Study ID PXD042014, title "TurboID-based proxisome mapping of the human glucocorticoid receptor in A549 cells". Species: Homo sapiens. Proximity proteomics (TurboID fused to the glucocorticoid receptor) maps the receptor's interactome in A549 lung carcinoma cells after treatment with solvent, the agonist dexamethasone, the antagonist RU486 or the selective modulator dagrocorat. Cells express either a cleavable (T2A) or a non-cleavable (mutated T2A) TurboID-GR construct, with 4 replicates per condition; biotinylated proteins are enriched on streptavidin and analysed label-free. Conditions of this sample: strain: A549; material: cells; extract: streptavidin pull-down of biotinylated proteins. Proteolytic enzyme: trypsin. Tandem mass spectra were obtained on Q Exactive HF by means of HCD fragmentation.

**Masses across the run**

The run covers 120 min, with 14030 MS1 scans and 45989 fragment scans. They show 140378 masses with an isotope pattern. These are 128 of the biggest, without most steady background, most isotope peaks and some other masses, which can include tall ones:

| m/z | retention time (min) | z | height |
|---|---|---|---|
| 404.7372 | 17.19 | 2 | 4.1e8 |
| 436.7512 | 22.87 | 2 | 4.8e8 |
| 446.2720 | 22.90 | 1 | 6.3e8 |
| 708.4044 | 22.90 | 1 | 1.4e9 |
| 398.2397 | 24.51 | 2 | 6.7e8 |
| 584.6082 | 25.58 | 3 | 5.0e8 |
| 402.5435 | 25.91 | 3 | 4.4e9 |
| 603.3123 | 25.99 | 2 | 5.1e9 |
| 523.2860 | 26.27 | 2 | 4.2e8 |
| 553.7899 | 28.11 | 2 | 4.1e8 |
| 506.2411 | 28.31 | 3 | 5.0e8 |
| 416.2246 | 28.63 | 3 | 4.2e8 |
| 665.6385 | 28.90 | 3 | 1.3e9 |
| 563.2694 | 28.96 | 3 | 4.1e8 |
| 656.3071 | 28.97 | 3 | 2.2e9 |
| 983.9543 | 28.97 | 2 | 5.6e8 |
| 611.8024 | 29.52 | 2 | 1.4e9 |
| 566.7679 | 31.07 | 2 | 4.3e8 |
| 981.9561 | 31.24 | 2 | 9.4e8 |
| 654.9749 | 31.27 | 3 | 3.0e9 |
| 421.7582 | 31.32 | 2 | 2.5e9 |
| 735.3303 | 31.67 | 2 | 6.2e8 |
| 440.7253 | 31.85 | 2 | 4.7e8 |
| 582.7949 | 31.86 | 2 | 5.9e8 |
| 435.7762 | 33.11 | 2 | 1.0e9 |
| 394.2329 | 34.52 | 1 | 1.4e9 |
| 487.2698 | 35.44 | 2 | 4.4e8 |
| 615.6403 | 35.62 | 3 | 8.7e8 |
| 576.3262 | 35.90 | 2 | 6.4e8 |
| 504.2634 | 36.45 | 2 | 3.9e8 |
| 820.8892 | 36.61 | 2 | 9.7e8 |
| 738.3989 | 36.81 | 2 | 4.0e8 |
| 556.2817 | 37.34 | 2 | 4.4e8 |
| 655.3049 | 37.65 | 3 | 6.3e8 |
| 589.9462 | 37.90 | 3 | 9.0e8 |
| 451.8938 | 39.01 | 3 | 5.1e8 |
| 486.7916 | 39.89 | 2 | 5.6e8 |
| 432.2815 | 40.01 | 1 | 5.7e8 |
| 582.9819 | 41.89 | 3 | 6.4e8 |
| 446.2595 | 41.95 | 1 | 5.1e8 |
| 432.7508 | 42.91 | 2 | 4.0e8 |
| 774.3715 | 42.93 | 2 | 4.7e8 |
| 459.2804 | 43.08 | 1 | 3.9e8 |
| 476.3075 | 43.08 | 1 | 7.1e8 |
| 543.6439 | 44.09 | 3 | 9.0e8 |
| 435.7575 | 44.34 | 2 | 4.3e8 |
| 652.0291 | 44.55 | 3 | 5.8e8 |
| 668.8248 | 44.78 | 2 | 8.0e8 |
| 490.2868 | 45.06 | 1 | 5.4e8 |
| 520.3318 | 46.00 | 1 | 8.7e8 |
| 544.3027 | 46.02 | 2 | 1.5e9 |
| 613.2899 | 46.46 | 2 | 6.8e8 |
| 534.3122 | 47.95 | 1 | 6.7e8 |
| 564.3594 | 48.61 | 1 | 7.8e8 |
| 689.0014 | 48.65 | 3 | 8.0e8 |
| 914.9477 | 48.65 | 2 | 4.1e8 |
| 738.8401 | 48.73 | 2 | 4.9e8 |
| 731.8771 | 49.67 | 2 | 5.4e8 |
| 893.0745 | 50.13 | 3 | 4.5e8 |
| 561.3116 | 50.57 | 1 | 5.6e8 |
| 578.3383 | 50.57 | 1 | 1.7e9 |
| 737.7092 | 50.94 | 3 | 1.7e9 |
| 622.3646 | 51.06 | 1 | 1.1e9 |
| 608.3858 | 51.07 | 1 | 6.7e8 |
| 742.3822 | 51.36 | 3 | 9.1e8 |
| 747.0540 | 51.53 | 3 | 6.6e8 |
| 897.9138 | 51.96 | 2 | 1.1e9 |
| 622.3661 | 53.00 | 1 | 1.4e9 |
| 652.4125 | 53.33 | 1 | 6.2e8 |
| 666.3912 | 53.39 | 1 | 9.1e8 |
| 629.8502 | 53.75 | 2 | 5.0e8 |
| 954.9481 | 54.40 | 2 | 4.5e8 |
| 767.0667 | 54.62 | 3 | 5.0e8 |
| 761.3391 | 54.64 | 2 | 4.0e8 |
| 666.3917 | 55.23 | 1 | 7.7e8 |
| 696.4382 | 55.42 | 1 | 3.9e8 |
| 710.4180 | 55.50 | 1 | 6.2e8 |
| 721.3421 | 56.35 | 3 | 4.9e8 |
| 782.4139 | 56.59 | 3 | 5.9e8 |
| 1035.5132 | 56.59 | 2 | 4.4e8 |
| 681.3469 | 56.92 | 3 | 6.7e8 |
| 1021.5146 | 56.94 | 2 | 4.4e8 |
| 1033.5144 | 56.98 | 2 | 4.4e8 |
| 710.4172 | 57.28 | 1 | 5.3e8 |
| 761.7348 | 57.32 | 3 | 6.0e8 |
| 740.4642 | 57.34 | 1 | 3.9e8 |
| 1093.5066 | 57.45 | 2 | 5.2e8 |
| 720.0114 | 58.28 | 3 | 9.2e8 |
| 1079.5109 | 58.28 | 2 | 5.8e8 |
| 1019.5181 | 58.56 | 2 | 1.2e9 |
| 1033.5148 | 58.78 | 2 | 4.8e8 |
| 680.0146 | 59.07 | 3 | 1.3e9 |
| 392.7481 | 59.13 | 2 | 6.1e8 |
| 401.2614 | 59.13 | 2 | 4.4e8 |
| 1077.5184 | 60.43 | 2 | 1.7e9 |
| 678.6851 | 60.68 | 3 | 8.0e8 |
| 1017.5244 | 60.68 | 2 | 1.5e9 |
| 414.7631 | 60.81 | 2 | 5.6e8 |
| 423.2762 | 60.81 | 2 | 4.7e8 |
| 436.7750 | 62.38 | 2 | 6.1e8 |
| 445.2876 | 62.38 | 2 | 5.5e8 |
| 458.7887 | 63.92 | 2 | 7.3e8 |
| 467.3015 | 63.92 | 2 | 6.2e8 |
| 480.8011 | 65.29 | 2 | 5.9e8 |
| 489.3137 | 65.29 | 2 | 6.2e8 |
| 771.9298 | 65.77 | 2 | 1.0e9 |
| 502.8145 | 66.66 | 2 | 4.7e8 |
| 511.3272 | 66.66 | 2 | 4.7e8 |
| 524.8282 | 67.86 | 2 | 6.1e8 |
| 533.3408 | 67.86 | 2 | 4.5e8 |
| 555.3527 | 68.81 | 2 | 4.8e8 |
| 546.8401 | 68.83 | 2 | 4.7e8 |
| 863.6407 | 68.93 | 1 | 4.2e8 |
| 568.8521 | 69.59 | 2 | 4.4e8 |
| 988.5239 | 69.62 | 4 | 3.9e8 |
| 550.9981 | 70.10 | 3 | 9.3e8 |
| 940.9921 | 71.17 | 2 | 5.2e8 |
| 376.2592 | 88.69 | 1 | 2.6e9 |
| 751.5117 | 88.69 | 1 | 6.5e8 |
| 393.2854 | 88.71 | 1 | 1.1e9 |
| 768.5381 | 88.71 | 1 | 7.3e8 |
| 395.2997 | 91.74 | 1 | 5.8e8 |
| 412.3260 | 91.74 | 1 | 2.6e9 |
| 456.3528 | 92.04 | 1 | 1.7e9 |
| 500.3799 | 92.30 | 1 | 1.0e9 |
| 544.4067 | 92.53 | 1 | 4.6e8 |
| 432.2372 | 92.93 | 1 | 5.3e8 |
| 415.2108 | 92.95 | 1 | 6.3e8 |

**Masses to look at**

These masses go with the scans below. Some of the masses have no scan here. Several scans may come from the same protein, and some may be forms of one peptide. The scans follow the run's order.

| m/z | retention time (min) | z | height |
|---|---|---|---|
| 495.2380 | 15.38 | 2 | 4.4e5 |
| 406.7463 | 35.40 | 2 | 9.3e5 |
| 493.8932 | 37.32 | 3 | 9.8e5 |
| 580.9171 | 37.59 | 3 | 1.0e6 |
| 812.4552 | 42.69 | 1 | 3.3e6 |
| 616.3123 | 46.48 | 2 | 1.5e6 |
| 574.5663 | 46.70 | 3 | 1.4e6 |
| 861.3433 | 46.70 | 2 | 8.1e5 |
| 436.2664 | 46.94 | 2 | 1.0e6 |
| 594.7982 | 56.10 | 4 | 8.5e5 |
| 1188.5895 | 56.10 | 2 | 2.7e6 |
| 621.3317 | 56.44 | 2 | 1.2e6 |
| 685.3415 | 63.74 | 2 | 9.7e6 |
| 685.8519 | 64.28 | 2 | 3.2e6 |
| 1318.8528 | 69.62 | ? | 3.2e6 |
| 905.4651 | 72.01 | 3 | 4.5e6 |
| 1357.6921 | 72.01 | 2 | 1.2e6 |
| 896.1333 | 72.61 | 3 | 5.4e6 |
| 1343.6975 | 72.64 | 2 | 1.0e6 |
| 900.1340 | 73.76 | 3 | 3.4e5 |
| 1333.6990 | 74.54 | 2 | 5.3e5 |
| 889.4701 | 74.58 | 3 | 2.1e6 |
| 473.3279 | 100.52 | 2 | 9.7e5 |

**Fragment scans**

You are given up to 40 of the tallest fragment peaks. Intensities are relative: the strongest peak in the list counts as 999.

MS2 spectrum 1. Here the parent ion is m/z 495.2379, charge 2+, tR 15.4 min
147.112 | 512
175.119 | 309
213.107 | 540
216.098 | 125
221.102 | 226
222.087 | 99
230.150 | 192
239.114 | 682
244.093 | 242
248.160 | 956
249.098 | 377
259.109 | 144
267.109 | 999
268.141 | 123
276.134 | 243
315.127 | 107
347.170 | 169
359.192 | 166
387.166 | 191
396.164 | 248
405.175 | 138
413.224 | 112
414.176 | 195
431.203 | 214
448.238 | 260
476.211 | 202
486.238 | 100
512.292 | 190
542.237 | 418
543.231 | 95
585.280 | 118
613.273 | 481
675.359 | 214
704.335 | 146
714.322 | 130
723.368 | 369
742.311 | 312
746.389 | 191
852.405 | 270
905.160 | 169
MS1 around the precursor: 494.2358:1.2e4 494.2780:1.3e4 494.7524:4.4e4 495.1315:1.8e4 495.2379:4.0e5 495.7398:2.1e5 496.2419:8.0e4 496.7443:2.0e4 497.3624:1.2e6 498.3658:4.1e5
Potential peptides:
1. HEFQAETK - 0.99
Source protein: Heat shock protein 75 kDa, mitochondrial (TRAP1, Q12931)
What each peak is: 147.112 is y1, 230.150 is y2-H2O, 239.114 is a2, 248.160 is y2, 249.098 is b2-H2O, 267.109 is b2, 276.134 is internal-FQ, 347.170 is internal-FQA, 359.192 is y3-H2O, 387.166 is internal-EFQ-H2O, 396.164 is b3-H2O, 405.175 is internal-EFQ, 414.176 is b3, 448.238 is y4, 476.211 is internal-EFQA, 486.238 is precursor-H2O++, 542.237 is b4, 585.280 is a5, 613.273 is b5, 714.322 is a6, 723.368 is y6, 742.311 is b6, 852.405 is y7

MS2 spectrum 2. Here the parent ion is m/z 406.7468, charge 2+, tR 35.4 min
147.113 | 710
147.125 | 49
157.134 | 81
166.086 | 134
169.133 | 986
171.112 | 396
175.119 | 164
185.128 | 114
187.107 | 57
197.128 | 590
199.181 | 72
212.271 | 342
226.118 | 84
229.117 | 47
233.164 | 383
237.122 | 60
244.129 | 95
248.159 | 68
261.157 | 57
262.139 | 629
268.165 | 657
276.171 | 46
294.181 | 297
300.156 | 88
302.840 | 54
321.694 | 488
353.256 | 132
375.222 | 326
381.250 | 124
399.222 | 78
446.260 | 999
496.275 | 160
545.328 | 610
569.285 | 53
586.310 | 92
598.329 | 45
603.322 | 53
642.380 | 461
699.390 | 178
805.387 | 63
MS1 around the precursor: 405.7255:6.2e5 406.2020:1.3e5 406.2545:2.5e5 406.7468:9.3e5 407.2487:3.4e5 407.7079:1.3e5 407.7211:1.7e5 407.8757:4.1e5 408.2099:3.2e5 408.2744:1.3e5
Potential peptides:
1. GLPVALDK - 0.99
Source protein: RNA transcription, translation and transport factor protein (RTRAF, Q9Y224)
What each peak is: 147.113 is y1, 157.134 is internal-AL-CO, 169.133 is internal-PV-CO, 171.112 is b2, 185.128 is internal-AL, 197.128 is internal-PV, 229.117 is internal-LD, 244.129 is y2-H2O, 262.139 is y2, 268.165 is b3, 300.156 is internal-ALD, 321.694 is y6++, 375.222 is y3, 381.250 is internal-LPVA, 399.222 is internal-VALD, 446.260 is y4, 496.275 is internal-PVALD, 545.328 is y5, 642.380 is y6

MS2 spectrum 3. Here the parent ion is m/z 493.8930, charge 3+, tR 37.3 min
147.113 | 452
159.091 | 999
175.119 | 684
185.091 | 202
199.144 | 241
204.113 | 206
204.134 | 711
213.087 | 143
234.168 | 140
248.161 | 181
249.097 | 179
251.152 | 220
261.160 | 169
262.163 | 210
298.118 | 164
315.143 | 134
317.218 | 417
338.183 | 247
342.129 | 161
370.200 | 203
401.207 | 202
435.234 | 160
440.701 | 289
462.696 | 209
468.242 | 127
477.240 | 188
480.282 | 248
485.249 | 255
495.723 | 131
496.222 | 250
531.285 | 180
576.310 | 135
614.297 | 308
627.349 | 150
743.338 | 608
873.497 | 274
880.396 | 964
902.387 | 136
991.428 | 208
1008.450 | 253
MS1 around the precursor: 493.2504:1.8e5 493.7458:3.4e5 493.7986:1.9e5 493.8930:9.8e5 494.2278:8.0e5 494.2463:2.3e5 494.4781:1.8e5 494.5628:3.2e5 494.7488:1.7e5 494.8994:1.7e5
Potential peptides:
1. REWQHEEFYR - 0.90
Source protein: Heat shock protein 75 kDa, mitochondrial (TRAP1, Q12931)
What each peak is: 159.091 is W immonium, 175.119 is y1, 315.143 is internal-WQ, 338.183 is y2, 440.701 is y6++, 485.249 is y3, 495.723 is y7-H2O++, 496.222 is y7-NH3++, 614.297 is y4, 743.338 is y5, 880.396 is y6, 991.428 is y7-NH3, 1008.450 is y7

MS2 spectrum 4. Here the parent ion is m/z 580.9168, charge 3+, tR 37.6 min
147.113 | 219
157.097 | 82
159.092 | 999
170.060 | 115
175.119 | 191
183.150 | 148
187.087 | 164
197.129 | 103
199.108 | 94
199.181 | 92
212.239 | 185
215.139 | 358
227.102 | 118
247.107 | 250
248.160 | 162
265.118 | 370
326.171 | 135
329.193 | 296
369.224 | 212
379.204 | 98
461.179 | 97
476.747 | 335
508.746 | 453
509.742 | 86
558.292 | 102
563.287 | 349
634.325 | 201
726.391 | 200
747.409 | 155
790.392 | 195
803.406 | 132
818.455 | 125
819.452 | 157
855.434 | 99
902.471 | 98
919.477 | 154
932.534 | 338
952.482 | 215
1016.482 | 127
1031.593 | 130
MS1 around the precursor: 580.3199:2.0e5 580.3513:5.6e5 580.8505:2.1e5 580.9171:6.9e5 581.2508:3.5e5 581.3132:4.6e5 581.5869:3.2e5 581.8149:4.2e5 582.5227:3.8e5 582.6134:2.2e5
Potential peptides:
1. EYWMDPEGEM[Oxidation]KPGR - 0.90
Source protein: Activated RNA polymerase II transcriptional coactivator p15 (SUB1, P53999)
What each peak is: 159.092 is W immonium, 175.119 is y1, 265.118 is a2, 329.193 is y3, 461.179 is b3-H2O, 476.747 is y9-CH4SO++, 508.746 is y9++, 726.391 is y7-CH4SO, 790.392 is y7, 855.434 is y8-CH4SO, 952.482 is y9-CH4SO, 1016.482 is y9
Further peaks fit a co-eluting peptide: EITALAPSTMK, 2+, precursor 581.31. Ions: 147.113 is y1, 379.204 is y3, 563.287 is y5, 634.325 is y6, 747.409 is y7

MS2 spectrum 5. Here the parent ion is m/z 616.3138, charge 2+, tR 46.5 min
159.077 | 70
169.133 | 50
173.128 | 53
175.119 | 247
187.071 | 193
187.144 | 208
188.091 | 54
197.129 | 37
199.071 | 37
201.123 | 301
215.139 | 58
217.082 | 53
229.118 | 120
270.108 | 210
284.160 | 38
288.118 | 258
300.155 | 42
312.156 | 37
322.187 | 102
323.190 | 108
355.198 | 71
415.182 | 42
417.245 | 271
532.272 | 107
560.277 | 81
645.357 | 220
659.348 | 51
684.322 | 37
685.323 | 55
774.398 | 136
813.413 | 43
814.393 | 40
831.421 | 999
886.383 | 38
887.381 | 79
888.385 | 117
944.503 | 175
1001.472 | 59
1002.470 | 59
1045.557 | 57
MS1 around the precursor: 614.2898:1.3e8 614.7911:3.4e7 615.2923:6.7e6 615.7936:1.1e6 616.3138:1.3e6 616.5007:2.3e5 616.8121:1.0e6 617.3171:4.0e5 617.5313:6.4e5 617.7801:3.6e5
Potential peptides:
1. ADTLGELDLER - 0.99
Source protein: Acyl-coenzyme A thioesterase 1 (ACOT1, Q86TX2) (or a close relative)
What each peak is: 159.077 is a2, 175.119 is y1, 187.071 is b2, 187.144 is internal-TL-CO, 197.129 is internal-TL-H2O, 199.071 is internal-DT-H2O, 201.123 is internal-LD-CO, 215.139 is internal-TL, 217.082 is internal-DT, 229.118 is internal-LD, 270.108 is b3-H2O, 288.118 is b3, 300.155 is internal-LGE, 415.182 is internal-GELD, 417.245 is y3, 532.272 is y4, 645.357 is y5, 774.398 is y6, 813.413 is y7-H2O, 814.393 is y7-NH3, 831.421 is y7, 944.503 is y8, 1045.557 is y9

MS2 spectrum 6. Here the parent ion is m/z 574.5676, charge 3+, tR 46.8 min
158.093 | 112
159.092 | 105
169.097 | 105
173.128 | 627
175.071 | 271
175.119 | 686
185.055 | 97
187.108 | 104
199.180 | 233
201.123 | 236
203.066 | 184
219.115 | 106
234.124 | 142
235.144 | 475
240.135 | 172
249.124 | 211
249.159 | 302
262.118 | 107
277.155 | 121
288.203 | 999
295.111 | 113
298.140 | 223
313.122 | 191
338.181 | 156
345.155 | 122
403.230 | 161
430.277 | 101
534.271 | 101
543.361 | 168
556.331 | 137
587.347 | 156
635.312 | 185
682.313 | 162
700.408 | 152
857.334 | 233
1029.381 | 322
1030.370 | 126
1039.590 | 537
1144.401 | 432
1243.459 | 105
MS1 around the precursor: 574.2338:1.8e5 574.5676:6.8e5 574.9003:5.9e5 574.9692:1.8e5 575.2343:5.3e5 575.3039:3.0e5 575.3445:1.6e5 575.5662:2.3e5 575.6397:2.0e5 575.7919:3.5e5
Potential peptides:
1. DSLYVDGDC[Cysteinyl]TMDIR - 0.90
Source protein: Profilin-2 (PFN2, P35080)
What each peak is: 158.093 is y1-NH3, 173.128 is internal-SL-CO, 175.071 is a2, 175.119 is y1, 185.055 is b2-H2O, 201.123 is internal-SL, 203.066 is b2, 249.159 is internal-LY-CO, 277.155 is internal-LY, 288.203 is y2, 298.140 is b3-H2O, 403.230 is y3, 534.271 is y4, 635.312 is y5, 857.334 is y6, 1029.381 is y8, 1144.401 is y9

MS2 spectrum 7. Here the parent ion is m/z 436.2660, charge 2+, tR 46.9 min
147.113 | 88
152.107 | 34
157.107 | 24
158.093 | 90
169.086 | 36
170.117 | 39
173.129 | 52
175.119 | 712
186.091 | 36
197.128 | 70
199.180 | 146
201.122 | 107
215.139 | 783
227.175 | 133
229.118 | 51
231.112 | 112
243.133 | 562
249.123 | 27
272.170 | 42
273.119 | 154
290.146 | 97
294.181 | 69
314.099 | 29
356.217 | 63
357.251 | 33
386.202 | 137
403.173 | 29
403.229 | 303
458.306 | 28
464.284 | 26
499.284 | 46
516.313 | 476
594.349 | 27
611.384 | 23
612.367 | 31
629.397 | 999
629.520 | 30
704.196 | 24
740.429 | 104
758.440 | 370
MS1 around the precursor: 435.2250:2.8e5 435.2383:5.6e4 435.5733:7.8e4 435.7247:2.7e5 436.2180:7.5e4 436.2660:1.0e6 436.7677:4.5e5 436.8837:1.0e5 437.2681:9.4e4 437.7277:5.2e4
Potential peptides:
1. LELLDLR - 0.45
2. LEILDLR - 0.45
3. LELLLDR - 0.10
Source protein: NLR family CARD domain-containing protein 3 (NLRC3, Q7RTR2) (or a close relative)
What each peak is (top candidate): 157.107 is y1-H2O, 158.093 is y1-NH3, 175.119 is y1, 199.180 is internal-LL-CO, 201.122 is internal-LD-CO, 215.139 is a2, 227.175 is internal-LL, 229.118 is internal-LD, 243.133 is b2, 356.217 is b3, 386.202 is y3-NH3, 403.229 is y3, 499.284 is y4-NH3, 516.313 is y4, 611.384 is y5-H2O, 612.367 is y5-NH3, 629.397 is y5, 740.429 is y6-H2O, 758.440 is y6

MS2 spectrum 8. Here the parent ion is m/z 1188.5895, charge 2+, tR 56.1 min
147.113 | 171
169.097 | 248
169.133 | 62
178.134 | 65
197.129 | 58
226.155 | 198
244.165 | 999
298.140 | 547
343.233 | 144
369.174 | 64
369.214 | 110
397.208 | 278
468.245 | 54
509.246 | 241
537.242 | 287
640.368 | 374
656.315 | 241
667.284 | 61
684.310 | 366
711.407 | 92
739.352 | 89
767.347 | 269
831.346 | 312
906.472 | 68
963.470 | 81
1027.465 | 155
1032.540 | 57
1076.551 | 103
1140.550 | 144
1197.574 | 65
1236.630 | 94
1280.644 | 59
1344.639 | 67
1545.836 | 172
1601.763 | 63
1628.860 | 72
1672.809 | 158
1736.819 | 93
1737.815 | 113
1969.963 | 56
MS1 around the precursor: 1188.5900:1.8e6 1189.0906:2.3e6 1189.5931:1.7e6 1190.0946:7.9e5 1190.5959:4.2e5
Potential peptides:
1. LNDGHFM[Oxidation]PVLGFGTYAPAEVPK - 0.99
Source protein: Aldo-keto reductase family 1 member C2 (AKR1C2, P52895) (or a close relative)
What each peak is: 147.113 is y1, 169.097 is internal-AP, 169.133 is internal-PV-CO, 197.129 is internal-PV, 226.155 is y2-H2O, 244.165 is y2, 298.140 is internal-PAE, 343.233 is y3, 369.174 is internal-APAE, 397.208 is internal-PAEV, 509.246 is a5, 537.242 is b5, 640.368 is y6, 656.315 is a6, 667.284 is b6-NH3, 684.310 is b6, 711.407 is y7, 767.347 is b7-CH4SO, 831.346 is b7, 963.470 is b9-CH4SO, 1027.465 is b9, 1032.540 is y10, 1076.551 is b10-CH4SO, 1140.550 is b10, 1197.574 is b11, 1236.630 is y12, 1280.644 is b12-CH4SO, 1344.639 is b12, 1545.836 is y15, 1628.860 is y16-CH4SO, 1672.809 is b16-CH4SO, 1736.819 is b16, 1737.815 is b16 M+1

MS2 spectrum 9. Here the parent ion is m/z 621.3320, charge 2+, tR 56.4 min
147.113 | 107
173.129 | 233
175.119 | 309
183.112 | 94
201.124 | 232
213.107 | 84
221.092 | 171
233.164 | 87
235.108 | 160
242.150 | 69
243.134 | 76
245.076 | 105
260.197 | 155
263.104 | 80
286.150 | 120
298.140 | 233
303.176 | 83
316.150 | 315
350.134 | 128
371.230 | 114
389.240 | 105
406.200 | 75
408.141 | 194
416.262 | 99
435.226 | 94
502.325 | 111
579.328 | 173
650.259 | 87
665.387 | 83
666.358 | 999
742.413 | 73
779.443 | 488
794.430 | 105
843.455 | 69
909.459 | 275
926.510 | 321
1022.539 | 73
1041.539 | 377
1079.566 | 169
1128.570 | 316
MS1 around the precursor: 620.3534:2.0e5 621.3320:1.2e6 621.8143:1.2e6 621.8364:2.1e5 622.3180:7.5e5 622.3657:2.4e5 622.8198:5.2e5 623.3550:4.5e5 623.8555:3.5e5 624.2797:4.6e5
Potential peptides:
1. LSDFISYLQR - 0.99
Source protein: Protein disulfide-isomerase A3 (PDIA3, P30101)
What each peak is: 173.129 is a2, 175.119 is y1, 183.112 is b2-H2O, 201.124 is b2, 235.108 is internal-DF-CO, 242.150 is internal-LQ, 263.104 is internal-DF, 286.150 is y2-NH3, 298.140 is b3-H2O, 303.176 is y2, 316.150 is b3, 350.134 is internal-SDF, 416.262 is y3, 579.328 is y4, 666.358 is y5, 779.443 is y6, 926.510 is y7, 1041.539 is y8, 1128.570 is y9

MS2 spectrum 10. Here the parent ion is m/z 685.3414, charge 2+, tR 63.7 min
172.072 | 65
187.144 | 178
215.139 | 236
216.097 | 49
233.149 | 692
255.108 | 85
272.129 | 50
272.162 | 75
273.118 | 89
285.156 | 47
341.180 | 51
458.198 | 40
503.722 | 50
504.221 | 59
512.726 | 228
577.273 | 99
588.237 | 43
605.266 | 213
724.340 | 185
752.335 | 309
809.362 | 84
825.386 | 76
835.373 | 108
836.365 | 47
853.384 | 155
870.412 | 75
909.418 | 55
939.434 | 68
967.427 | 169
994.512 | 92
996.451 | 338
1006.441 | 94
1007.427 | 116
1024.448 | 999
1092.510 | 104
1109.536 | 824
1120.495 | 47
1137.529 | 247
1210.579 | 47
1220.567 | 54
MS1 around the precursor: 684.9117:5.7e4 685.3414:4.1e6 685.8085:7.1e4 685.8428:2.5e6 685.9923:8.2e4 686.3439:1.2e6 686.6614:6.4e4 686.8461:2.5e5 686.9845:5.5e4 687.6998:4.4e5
Potential peptides:
1. DREGFFTNGLTL - 0.99
Source protein: Profilin-2 (PFN2, P35080)
What each peak is: 172.072 is internal-NG, 215.139 is y2-H2O, 216.097 is internal-TN, 233.149 is y2, 255.108 is b2-NH3, 272.162 is internal-GLT, 273.118 is internal-TNG, 285.156 is internal-NGL, 458.198 is b4, 503.722 is b9-H2O++, 504.221 is b9-H2O++ M+1, 512.726 is b9++, 577.273 is a5, 588.237 is b5-NH3, 605.266 is b5, 724.340 is a6, 752.335 is b6, 825.386 is a7, 835.373 is b7-H2O, 853.384 is b7, 939.434 is a8, 967.427 is b8, 996.451 is a9, 1006.441 is b9-H2O, 1007.427 is b9-NH3, 1024.448 is b9, 1109.536 is a10, 1120.495 is b10-NH3, 1137.529 is b10, 1220.567 is b11-H2O

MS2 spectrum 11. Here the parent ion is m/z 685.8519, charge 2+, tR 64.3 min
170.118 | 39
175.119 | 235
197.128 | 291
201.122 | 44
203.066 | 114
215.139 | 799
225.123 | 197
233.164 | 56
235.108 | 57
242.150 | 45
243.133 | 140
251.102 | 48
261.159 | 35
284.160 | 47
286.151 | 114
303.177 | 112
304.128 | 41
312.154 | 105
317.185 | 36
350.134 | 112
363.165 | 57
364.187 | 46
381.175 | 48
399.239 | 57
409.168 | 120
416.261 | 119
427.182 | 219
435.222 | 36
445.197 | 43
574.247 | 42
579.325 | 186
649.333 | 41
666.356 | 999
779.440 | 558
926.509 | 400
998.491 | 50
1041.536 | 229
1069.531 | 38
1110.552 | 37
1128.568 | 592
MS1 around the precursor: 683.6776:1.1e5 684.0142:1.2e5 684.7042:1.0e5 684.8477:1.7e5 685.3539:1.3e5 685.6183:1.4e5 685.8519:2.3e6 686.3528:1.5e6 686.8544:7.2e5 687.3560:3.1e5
Relative to scan 9, the neutral mass is about 129.04 Da heavier. Recurring here: that scan's y2, y3, y4, y5, y6, y7, y8 and y9. Shifted by that mass: scan 9's b3 to 445.197 (b4 here).
Potential peptides:
1. ELSDFISYLQR - 0.99
Source protein: Protein disulfide-isomerase A3 (PDIA3, P30101)
What each peak is: 175.119 is y1, 201.122 is internal-LS, 203.066 is internal-SD, 215.139 is a2, 225.123 is b2-H2O, 233.164 is internal-FI-CO, 242.150 is internal-LQ, 243.133 is b2, 251.102 is internal-SY, 261.159 is internal-FI, 286.151 is y2-NH3, 303.177 is y2, 312.154 is b3-H2O, 350.134 is internal-SDF, 364.187 is internal-ISY, 399.239 is y3-NH3, 416.261 is y3, 427.182 is b4-H2O, 445.197 is b4, 574.247 is b5-H2O, 579.325 is y4, 649.333 is y5-NH3, 666.356 is y5, 779.440 is y6, 926.509 is y7, 1041.536 is y8, 1110.552 is y9-H2O, 1128.568 is y9

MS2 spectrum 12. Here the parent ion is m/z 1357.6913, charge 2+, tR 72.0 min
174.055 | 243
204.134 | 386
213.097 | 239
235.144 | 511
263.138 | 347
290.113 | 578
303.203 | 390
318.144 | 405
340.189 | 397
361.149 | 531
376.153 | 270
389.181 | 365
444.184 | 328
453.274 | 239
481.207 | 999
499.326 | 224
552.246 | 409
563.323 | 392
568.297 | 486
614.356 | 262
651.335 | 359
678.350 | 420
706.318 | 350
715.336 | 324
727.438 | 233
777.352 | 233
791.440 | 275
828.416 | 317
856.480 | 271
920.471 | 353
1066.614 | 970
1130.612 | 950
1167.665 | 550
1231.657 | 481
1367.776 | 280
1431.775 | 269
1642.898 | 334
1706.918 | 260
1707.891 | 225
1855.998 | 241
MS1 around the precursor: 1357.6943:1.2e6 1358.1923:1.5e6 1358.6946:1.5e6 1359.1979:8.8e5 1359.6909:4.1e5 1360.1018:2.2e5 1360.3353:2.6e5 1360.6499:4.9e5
Potential peptides:
1. YVW[Dioxidation]AATAGGVFQSITPIEIDM[Oxidation]IVGK - 0.90
Source protein: Profilin-2 (PFN2, P35080)
What each peak is: 204.134 is y2, 235.144 is a2, 263.138 is b2, 290.113 is internal-W[Dioxidation]A, 303.203 is y3, 318.144 is internal-VW[Dioxidation], 340.189 is internal-PIE, 361.149 is internal-W[Dioxidation]AA, 376.153 is internal-IDM[Oxidation], 389.181 is internal-VW[Dioxidation]A, 453.274 is internal-PIEI, 481.207 is b3, 499.326 is y5-CH4SO, 552.246 is b4, 563.323 is y5, 568.297 is internal-PIEID, 678.350 is y6, 706.318 is b6-H2O, 715.336 is internal-PIEIDM[Oxidation], 727.438 is y7-CH4SO, 777.352 is b7-H2O, 791.440 is y7, 856.480 is y8-CH4SO, 920.471 is y8, 1066.614 is y10-CH4SO, 1130.612 is y10, 1167.665 is y11-CH4SO, 1231.657 is y11, 1367.776 is y13-CH4SO, 1431.775 is y13, 1642.898 is y15-CH4SO, 1706.918 is y15

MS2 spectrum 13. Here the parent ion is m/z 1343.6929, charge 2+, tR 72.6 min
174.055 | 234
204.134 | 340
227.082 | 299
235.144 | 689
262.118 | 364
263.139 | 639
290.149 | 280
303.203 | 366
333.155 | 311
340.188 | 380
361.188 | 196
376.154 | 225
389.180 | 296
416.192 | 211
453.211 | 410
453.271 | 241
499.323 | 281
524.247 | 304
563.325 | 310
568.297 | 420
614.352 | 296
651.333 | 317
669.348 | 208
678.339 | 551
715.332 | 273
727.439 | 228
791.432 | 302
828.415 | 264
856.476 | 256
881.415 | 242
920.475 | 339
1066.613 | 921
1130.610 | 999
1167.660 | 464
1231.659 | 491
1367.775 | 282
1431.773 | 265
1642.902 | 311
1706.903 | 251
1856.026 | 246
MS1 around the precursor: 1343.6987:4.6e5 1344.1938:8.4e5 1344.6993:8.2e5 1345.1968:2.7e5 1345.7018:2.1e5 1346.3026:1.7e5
Against scan 12, this peptide measures about 28.00 Da lighter. Shared peaks include that scan's y3, y5, y7, y8, y10, y11, y13 and y15. Shifted by that mass: scan 12's b3 to 453.211, b4 to 524.247.
Potential peptides:
1. YVW[Trp->Kynurenin]AATAGGVFQSITPIEIDM[Oxidation]IVGK - 0.90
Source protein: Profilin-2 (PFN2, P35080)
What each peak is: 204.134 is y2, 235.144 is a2, 262.118 is internal-W[Trp->Kynurenin]A, 263.139 is b2, 290.149 is internal-VW[Trp->Kynurenin], 303.203 is y3, 333.155 is internal-W[Trp->Kynurenin]AA, 340.188 is internal-PIE, 361.188 is internal-VW[Trp->Kynurenin]A, 376.154 is internal-IDM[Oxidation], 453.211 is b3, 453.271 is internal-PIEI, 499.323 is y5-CH4SO, 524.247 is b4, 563.325 is y5, 568.297 is internal-PIEID, 614.352 is y6-CH4SO, 715.332 is internal-PIEIDM[Oxidation], 727.439 is y7-CH4SO, 791.432 is y7, 856.476 is y8-CH4SO, 881.415 is b9, 920.475 is y8, 1066.613 is y10-CH4SO, 1130.610 is y10, 1167.660 is y11-CH4SO, 1231.659 is y11, 1367.775 is y13-CH4SO, 1431.773 is y13, 1642.902 is y15-CH4SO, 1706.903 is y15, 1856.026 is y18-CH4SO

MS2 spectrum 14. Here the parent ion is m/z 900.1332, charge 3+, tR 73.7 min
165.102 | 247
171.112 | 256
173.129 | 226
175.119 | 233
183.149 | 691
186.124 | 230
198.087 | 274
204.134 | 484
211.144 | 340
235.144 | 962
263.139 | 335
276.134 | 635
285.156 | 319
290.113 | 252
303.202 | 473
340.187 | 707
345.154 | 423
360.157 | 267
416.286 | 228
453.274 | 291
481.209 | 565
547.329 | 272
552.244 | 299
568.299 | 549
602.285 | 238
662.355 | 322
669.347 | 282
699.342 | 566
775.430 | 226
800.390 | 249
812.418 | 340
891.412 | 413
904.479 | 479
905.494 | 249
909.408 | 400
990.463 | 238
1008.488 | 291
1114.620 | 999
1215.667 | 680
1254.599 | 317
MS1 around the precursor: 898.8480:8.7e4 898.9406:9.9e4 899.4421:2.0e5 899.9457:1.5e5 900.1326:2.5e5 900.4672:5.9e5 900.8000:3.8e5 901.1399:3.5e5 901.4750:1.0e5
Against scan 12, this peptide measures about 15.99 Da lighter. Shared peaks include scan 12's b2, b3, b4, y2 and y3. Moved by the same mass: scan 12's y5 to 547.329, y6 to 662.355, y8 to 904.479, y10 to 1114.620, y11 to 1215.667.
Potential peptides:
1. YVW[Dioxidation]AATAGGVFQSITPIEIDMIVGK - 0.90
Source protein: Profilin-2 (PFN2, P35080)
What each peak is: 183.149 is internal-PI-CO, 186.124 is y2-H2O, 204.134 is y2, 211.144 is internal-PI, 235.144 is a2, 263.139 is b2, 276.134 is internal-FQ, 285.156 is internal-AGGV, 290.113 is internal-W[Dioxidation]A, 303.202 is y3, 340.187 is internal-PIE, 360.157 is internal-IDM, 416.286 is y4, 453.274 is internal-PIEI, 481.209 is b3, 547.329 is y5, 552.244 is b4, 568.299 is internal-PIEID, 662.355 is y6, 699.342 is internal-PIEIDM, 775.430 is y7, 904.479 is y8, 909.408 is b9, 990.463 is b10-H2O, 1008.488 is b10, 1114.620 is y10, 1215.667 is y11

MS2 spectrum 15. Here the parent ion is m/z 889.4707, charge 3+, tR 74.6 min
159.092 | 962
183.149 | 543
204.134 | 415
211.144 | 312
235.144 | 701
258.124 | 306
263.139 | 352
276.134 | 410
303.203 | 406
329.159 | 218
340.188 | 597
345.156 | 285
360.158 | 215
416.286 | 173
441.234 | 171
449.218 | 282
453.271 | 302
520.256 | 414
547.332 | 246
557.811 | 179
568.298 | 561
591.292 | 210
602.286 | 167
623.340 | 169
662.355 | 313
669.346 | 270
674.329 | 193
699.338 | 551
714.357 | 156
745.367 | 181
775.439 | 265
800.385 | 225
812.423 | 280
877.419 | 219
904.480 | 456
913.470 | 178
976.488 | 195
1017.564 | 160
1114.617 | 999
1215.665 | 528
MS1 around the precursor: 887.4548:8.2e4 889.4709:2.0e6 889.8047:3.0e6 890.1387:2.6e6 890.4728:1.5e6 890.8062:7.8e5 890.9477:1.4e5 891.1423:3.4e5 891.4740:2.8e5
Relative to scan 14, the neutral mass is about 31.99 Da lighter. Shared peaks include scan 14's y3, y4, y5, y6, y7, y8, y10 and y11. Moved by the same mass: that scan's b3 to 449.218, b4 to 520.256, b9 to 877.419, b10 to 976.488.
Potential peptides:
1. YVWAATAGGVFQSITPIEIDMIVGK - 0.99
Source protein: Profilin-2 (PFN2, P35080)
What each peak is: 159.092 is W immonium, 183.149 is internal-PI-CO, 204.134 is y2, 211.144 is internal-PI, 235.144 is a2, 258.124 is internal-WA, 263.139 is b2, 276.134 is internal-FQ, 303.203 is y3, 329.159 is internal-WAA, 340.188 is internal-PIE, 360.158 is internal-IDM, 416.286 is y4, 441.234 is internal-TPIE, 449.218 is b3, 453.271 is internal-PIEI, 520.256 is b4, 547.332 is y5, 557.811 is y10++, 568.298 is internal-PIEID, 591.292 is b5, 662.355 is y6, 674.329 is b6-H2O, 699.338 is internal-PIEIDM, 745.367 is b7-H2O, 775.439 is y7, 877.419 is b9, 904.480 is y8, 976.488 is b10, 1017.564 is y9, 1114.617 is y10, 1215.665 is y11

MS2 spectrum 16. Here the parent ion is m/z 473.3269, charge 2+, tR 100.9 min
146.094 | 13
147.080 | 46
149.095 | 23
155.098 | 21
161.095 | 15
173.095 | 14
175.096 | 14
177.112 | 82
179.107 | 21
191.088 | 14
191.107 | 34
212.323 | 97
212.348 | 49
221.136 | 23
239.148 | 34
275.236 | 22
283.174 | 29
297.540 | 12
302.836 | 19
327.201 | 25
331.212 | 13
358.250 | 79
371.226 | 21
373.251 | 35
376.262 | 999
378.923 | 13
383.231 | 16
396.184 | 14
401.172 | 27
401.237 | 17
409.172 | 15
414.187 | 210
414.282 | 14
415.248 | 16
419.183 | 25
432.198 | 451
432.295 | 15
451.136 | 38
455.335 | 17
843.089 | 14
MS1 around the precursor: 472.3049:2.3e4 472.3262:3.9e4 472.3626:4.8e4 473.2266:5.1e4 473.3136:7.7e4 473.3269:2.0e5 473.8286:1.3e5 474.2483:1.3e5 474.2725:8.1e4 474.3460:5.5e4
Potential peptides: unassigned

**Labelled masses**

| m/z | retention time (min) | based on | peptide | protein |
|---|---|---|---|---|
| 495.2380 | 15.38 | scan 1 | HEFQAETK | TRAP1 |
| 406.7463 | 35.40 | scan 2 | GLPVALDK | RTRAF |
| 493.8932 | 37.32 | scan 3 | REWQHEEFYR | TRAP1 |
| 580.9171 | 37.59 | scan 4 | EYWMDPEGEM[Oxidation]KPGR | SUB1 |
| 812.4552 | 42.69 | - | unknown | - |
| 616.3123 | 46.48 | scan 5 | ADTLGELDLER | ACOT1 (or a close relative) |
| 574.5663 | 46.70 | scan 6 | DSLYVDGDC[Cysteinyl]TMDIR | PFN2 |
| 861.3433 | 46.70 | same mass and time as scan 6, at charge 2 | DSLYVDGDC[Cysteinyl]TMDIR | PFN2 |
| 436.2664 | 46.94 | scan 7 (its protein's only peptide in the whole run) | LELLDLR (I or L uncertain) | NLRC3 (or a close relative) (rests on one peptide) |
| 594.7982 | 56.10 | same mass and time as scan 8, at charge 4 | LNDGHFM[Oxidation]PVLGFGTYAPAEVPK | AKR1C2 (or a close relative) |
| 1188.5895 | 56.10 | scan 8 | LNDGHFM[Oxidation]PVLGFGTYAPAEVPK | AKR1C2 (or a close relative) |
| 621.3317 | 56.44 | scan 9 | LSDFISYLQR | PDIA3 |
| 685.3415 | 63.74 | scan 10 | DREGFFTNGLTL | PFN2 |
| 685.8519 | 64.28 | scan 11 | ELSDFISYLQR | PDIA3 |
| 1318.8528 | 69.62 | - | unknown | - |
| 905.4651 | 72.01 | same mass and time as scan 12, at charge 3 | YVW[Dioxidation]AATAGGVFQSITPIEIDM[Oxidation]IVGK | PFN2 |
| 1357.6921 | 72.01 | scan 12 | YVW[Dioxidation]AATAGGVFQSITPIEIDM[Oxidation]IVGK | PFN2 |
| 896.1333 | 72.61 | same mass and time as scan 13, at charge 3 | YVW[Trp->Kynurenin]AATAGGVFQSITPIEIDM[Oxidation]IVGK | PFN2 |
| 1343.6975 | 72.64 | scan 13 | YVW[Trp->Kynurenin]AATAGGVFQSITPIEIDM[Oxidation]IVGK | PFN2 |
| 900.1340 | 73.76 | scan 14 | YVW[Dioxidation]AATAGGVFQSITPIEIDMIVGK | PFN2 |
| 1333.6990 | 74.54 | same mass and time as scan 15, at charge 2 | YVWAATAGGVFQSITPIEIDMIVGK | PFN2 |
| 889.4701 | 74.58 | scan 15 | YVWAATAGGVFQSITPIEIDMIVGK | PFN2 |
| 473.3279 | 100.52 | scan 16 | unknown | - |

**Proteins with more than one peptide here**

- Scans 1 and 3: 2 peptides of Heat shock protein 75 kDa, mitochondrial (TRAP1, Q12931). These scans cover residues 88-95 and 307-316 of its 704 residues.
- Scans 6, 10, 12, 13, 14 and 15: 3 peptides of Profilin-2 (PFN2, P35080). These scans cover residues 30-66 and 76-89 of its 140 residues.
- Scans 9 and 11: 2 peptides of Protein disulfide-isomerase A3 (PDIA3, P30101). These scans cover residues 472-482 of its 505 residues.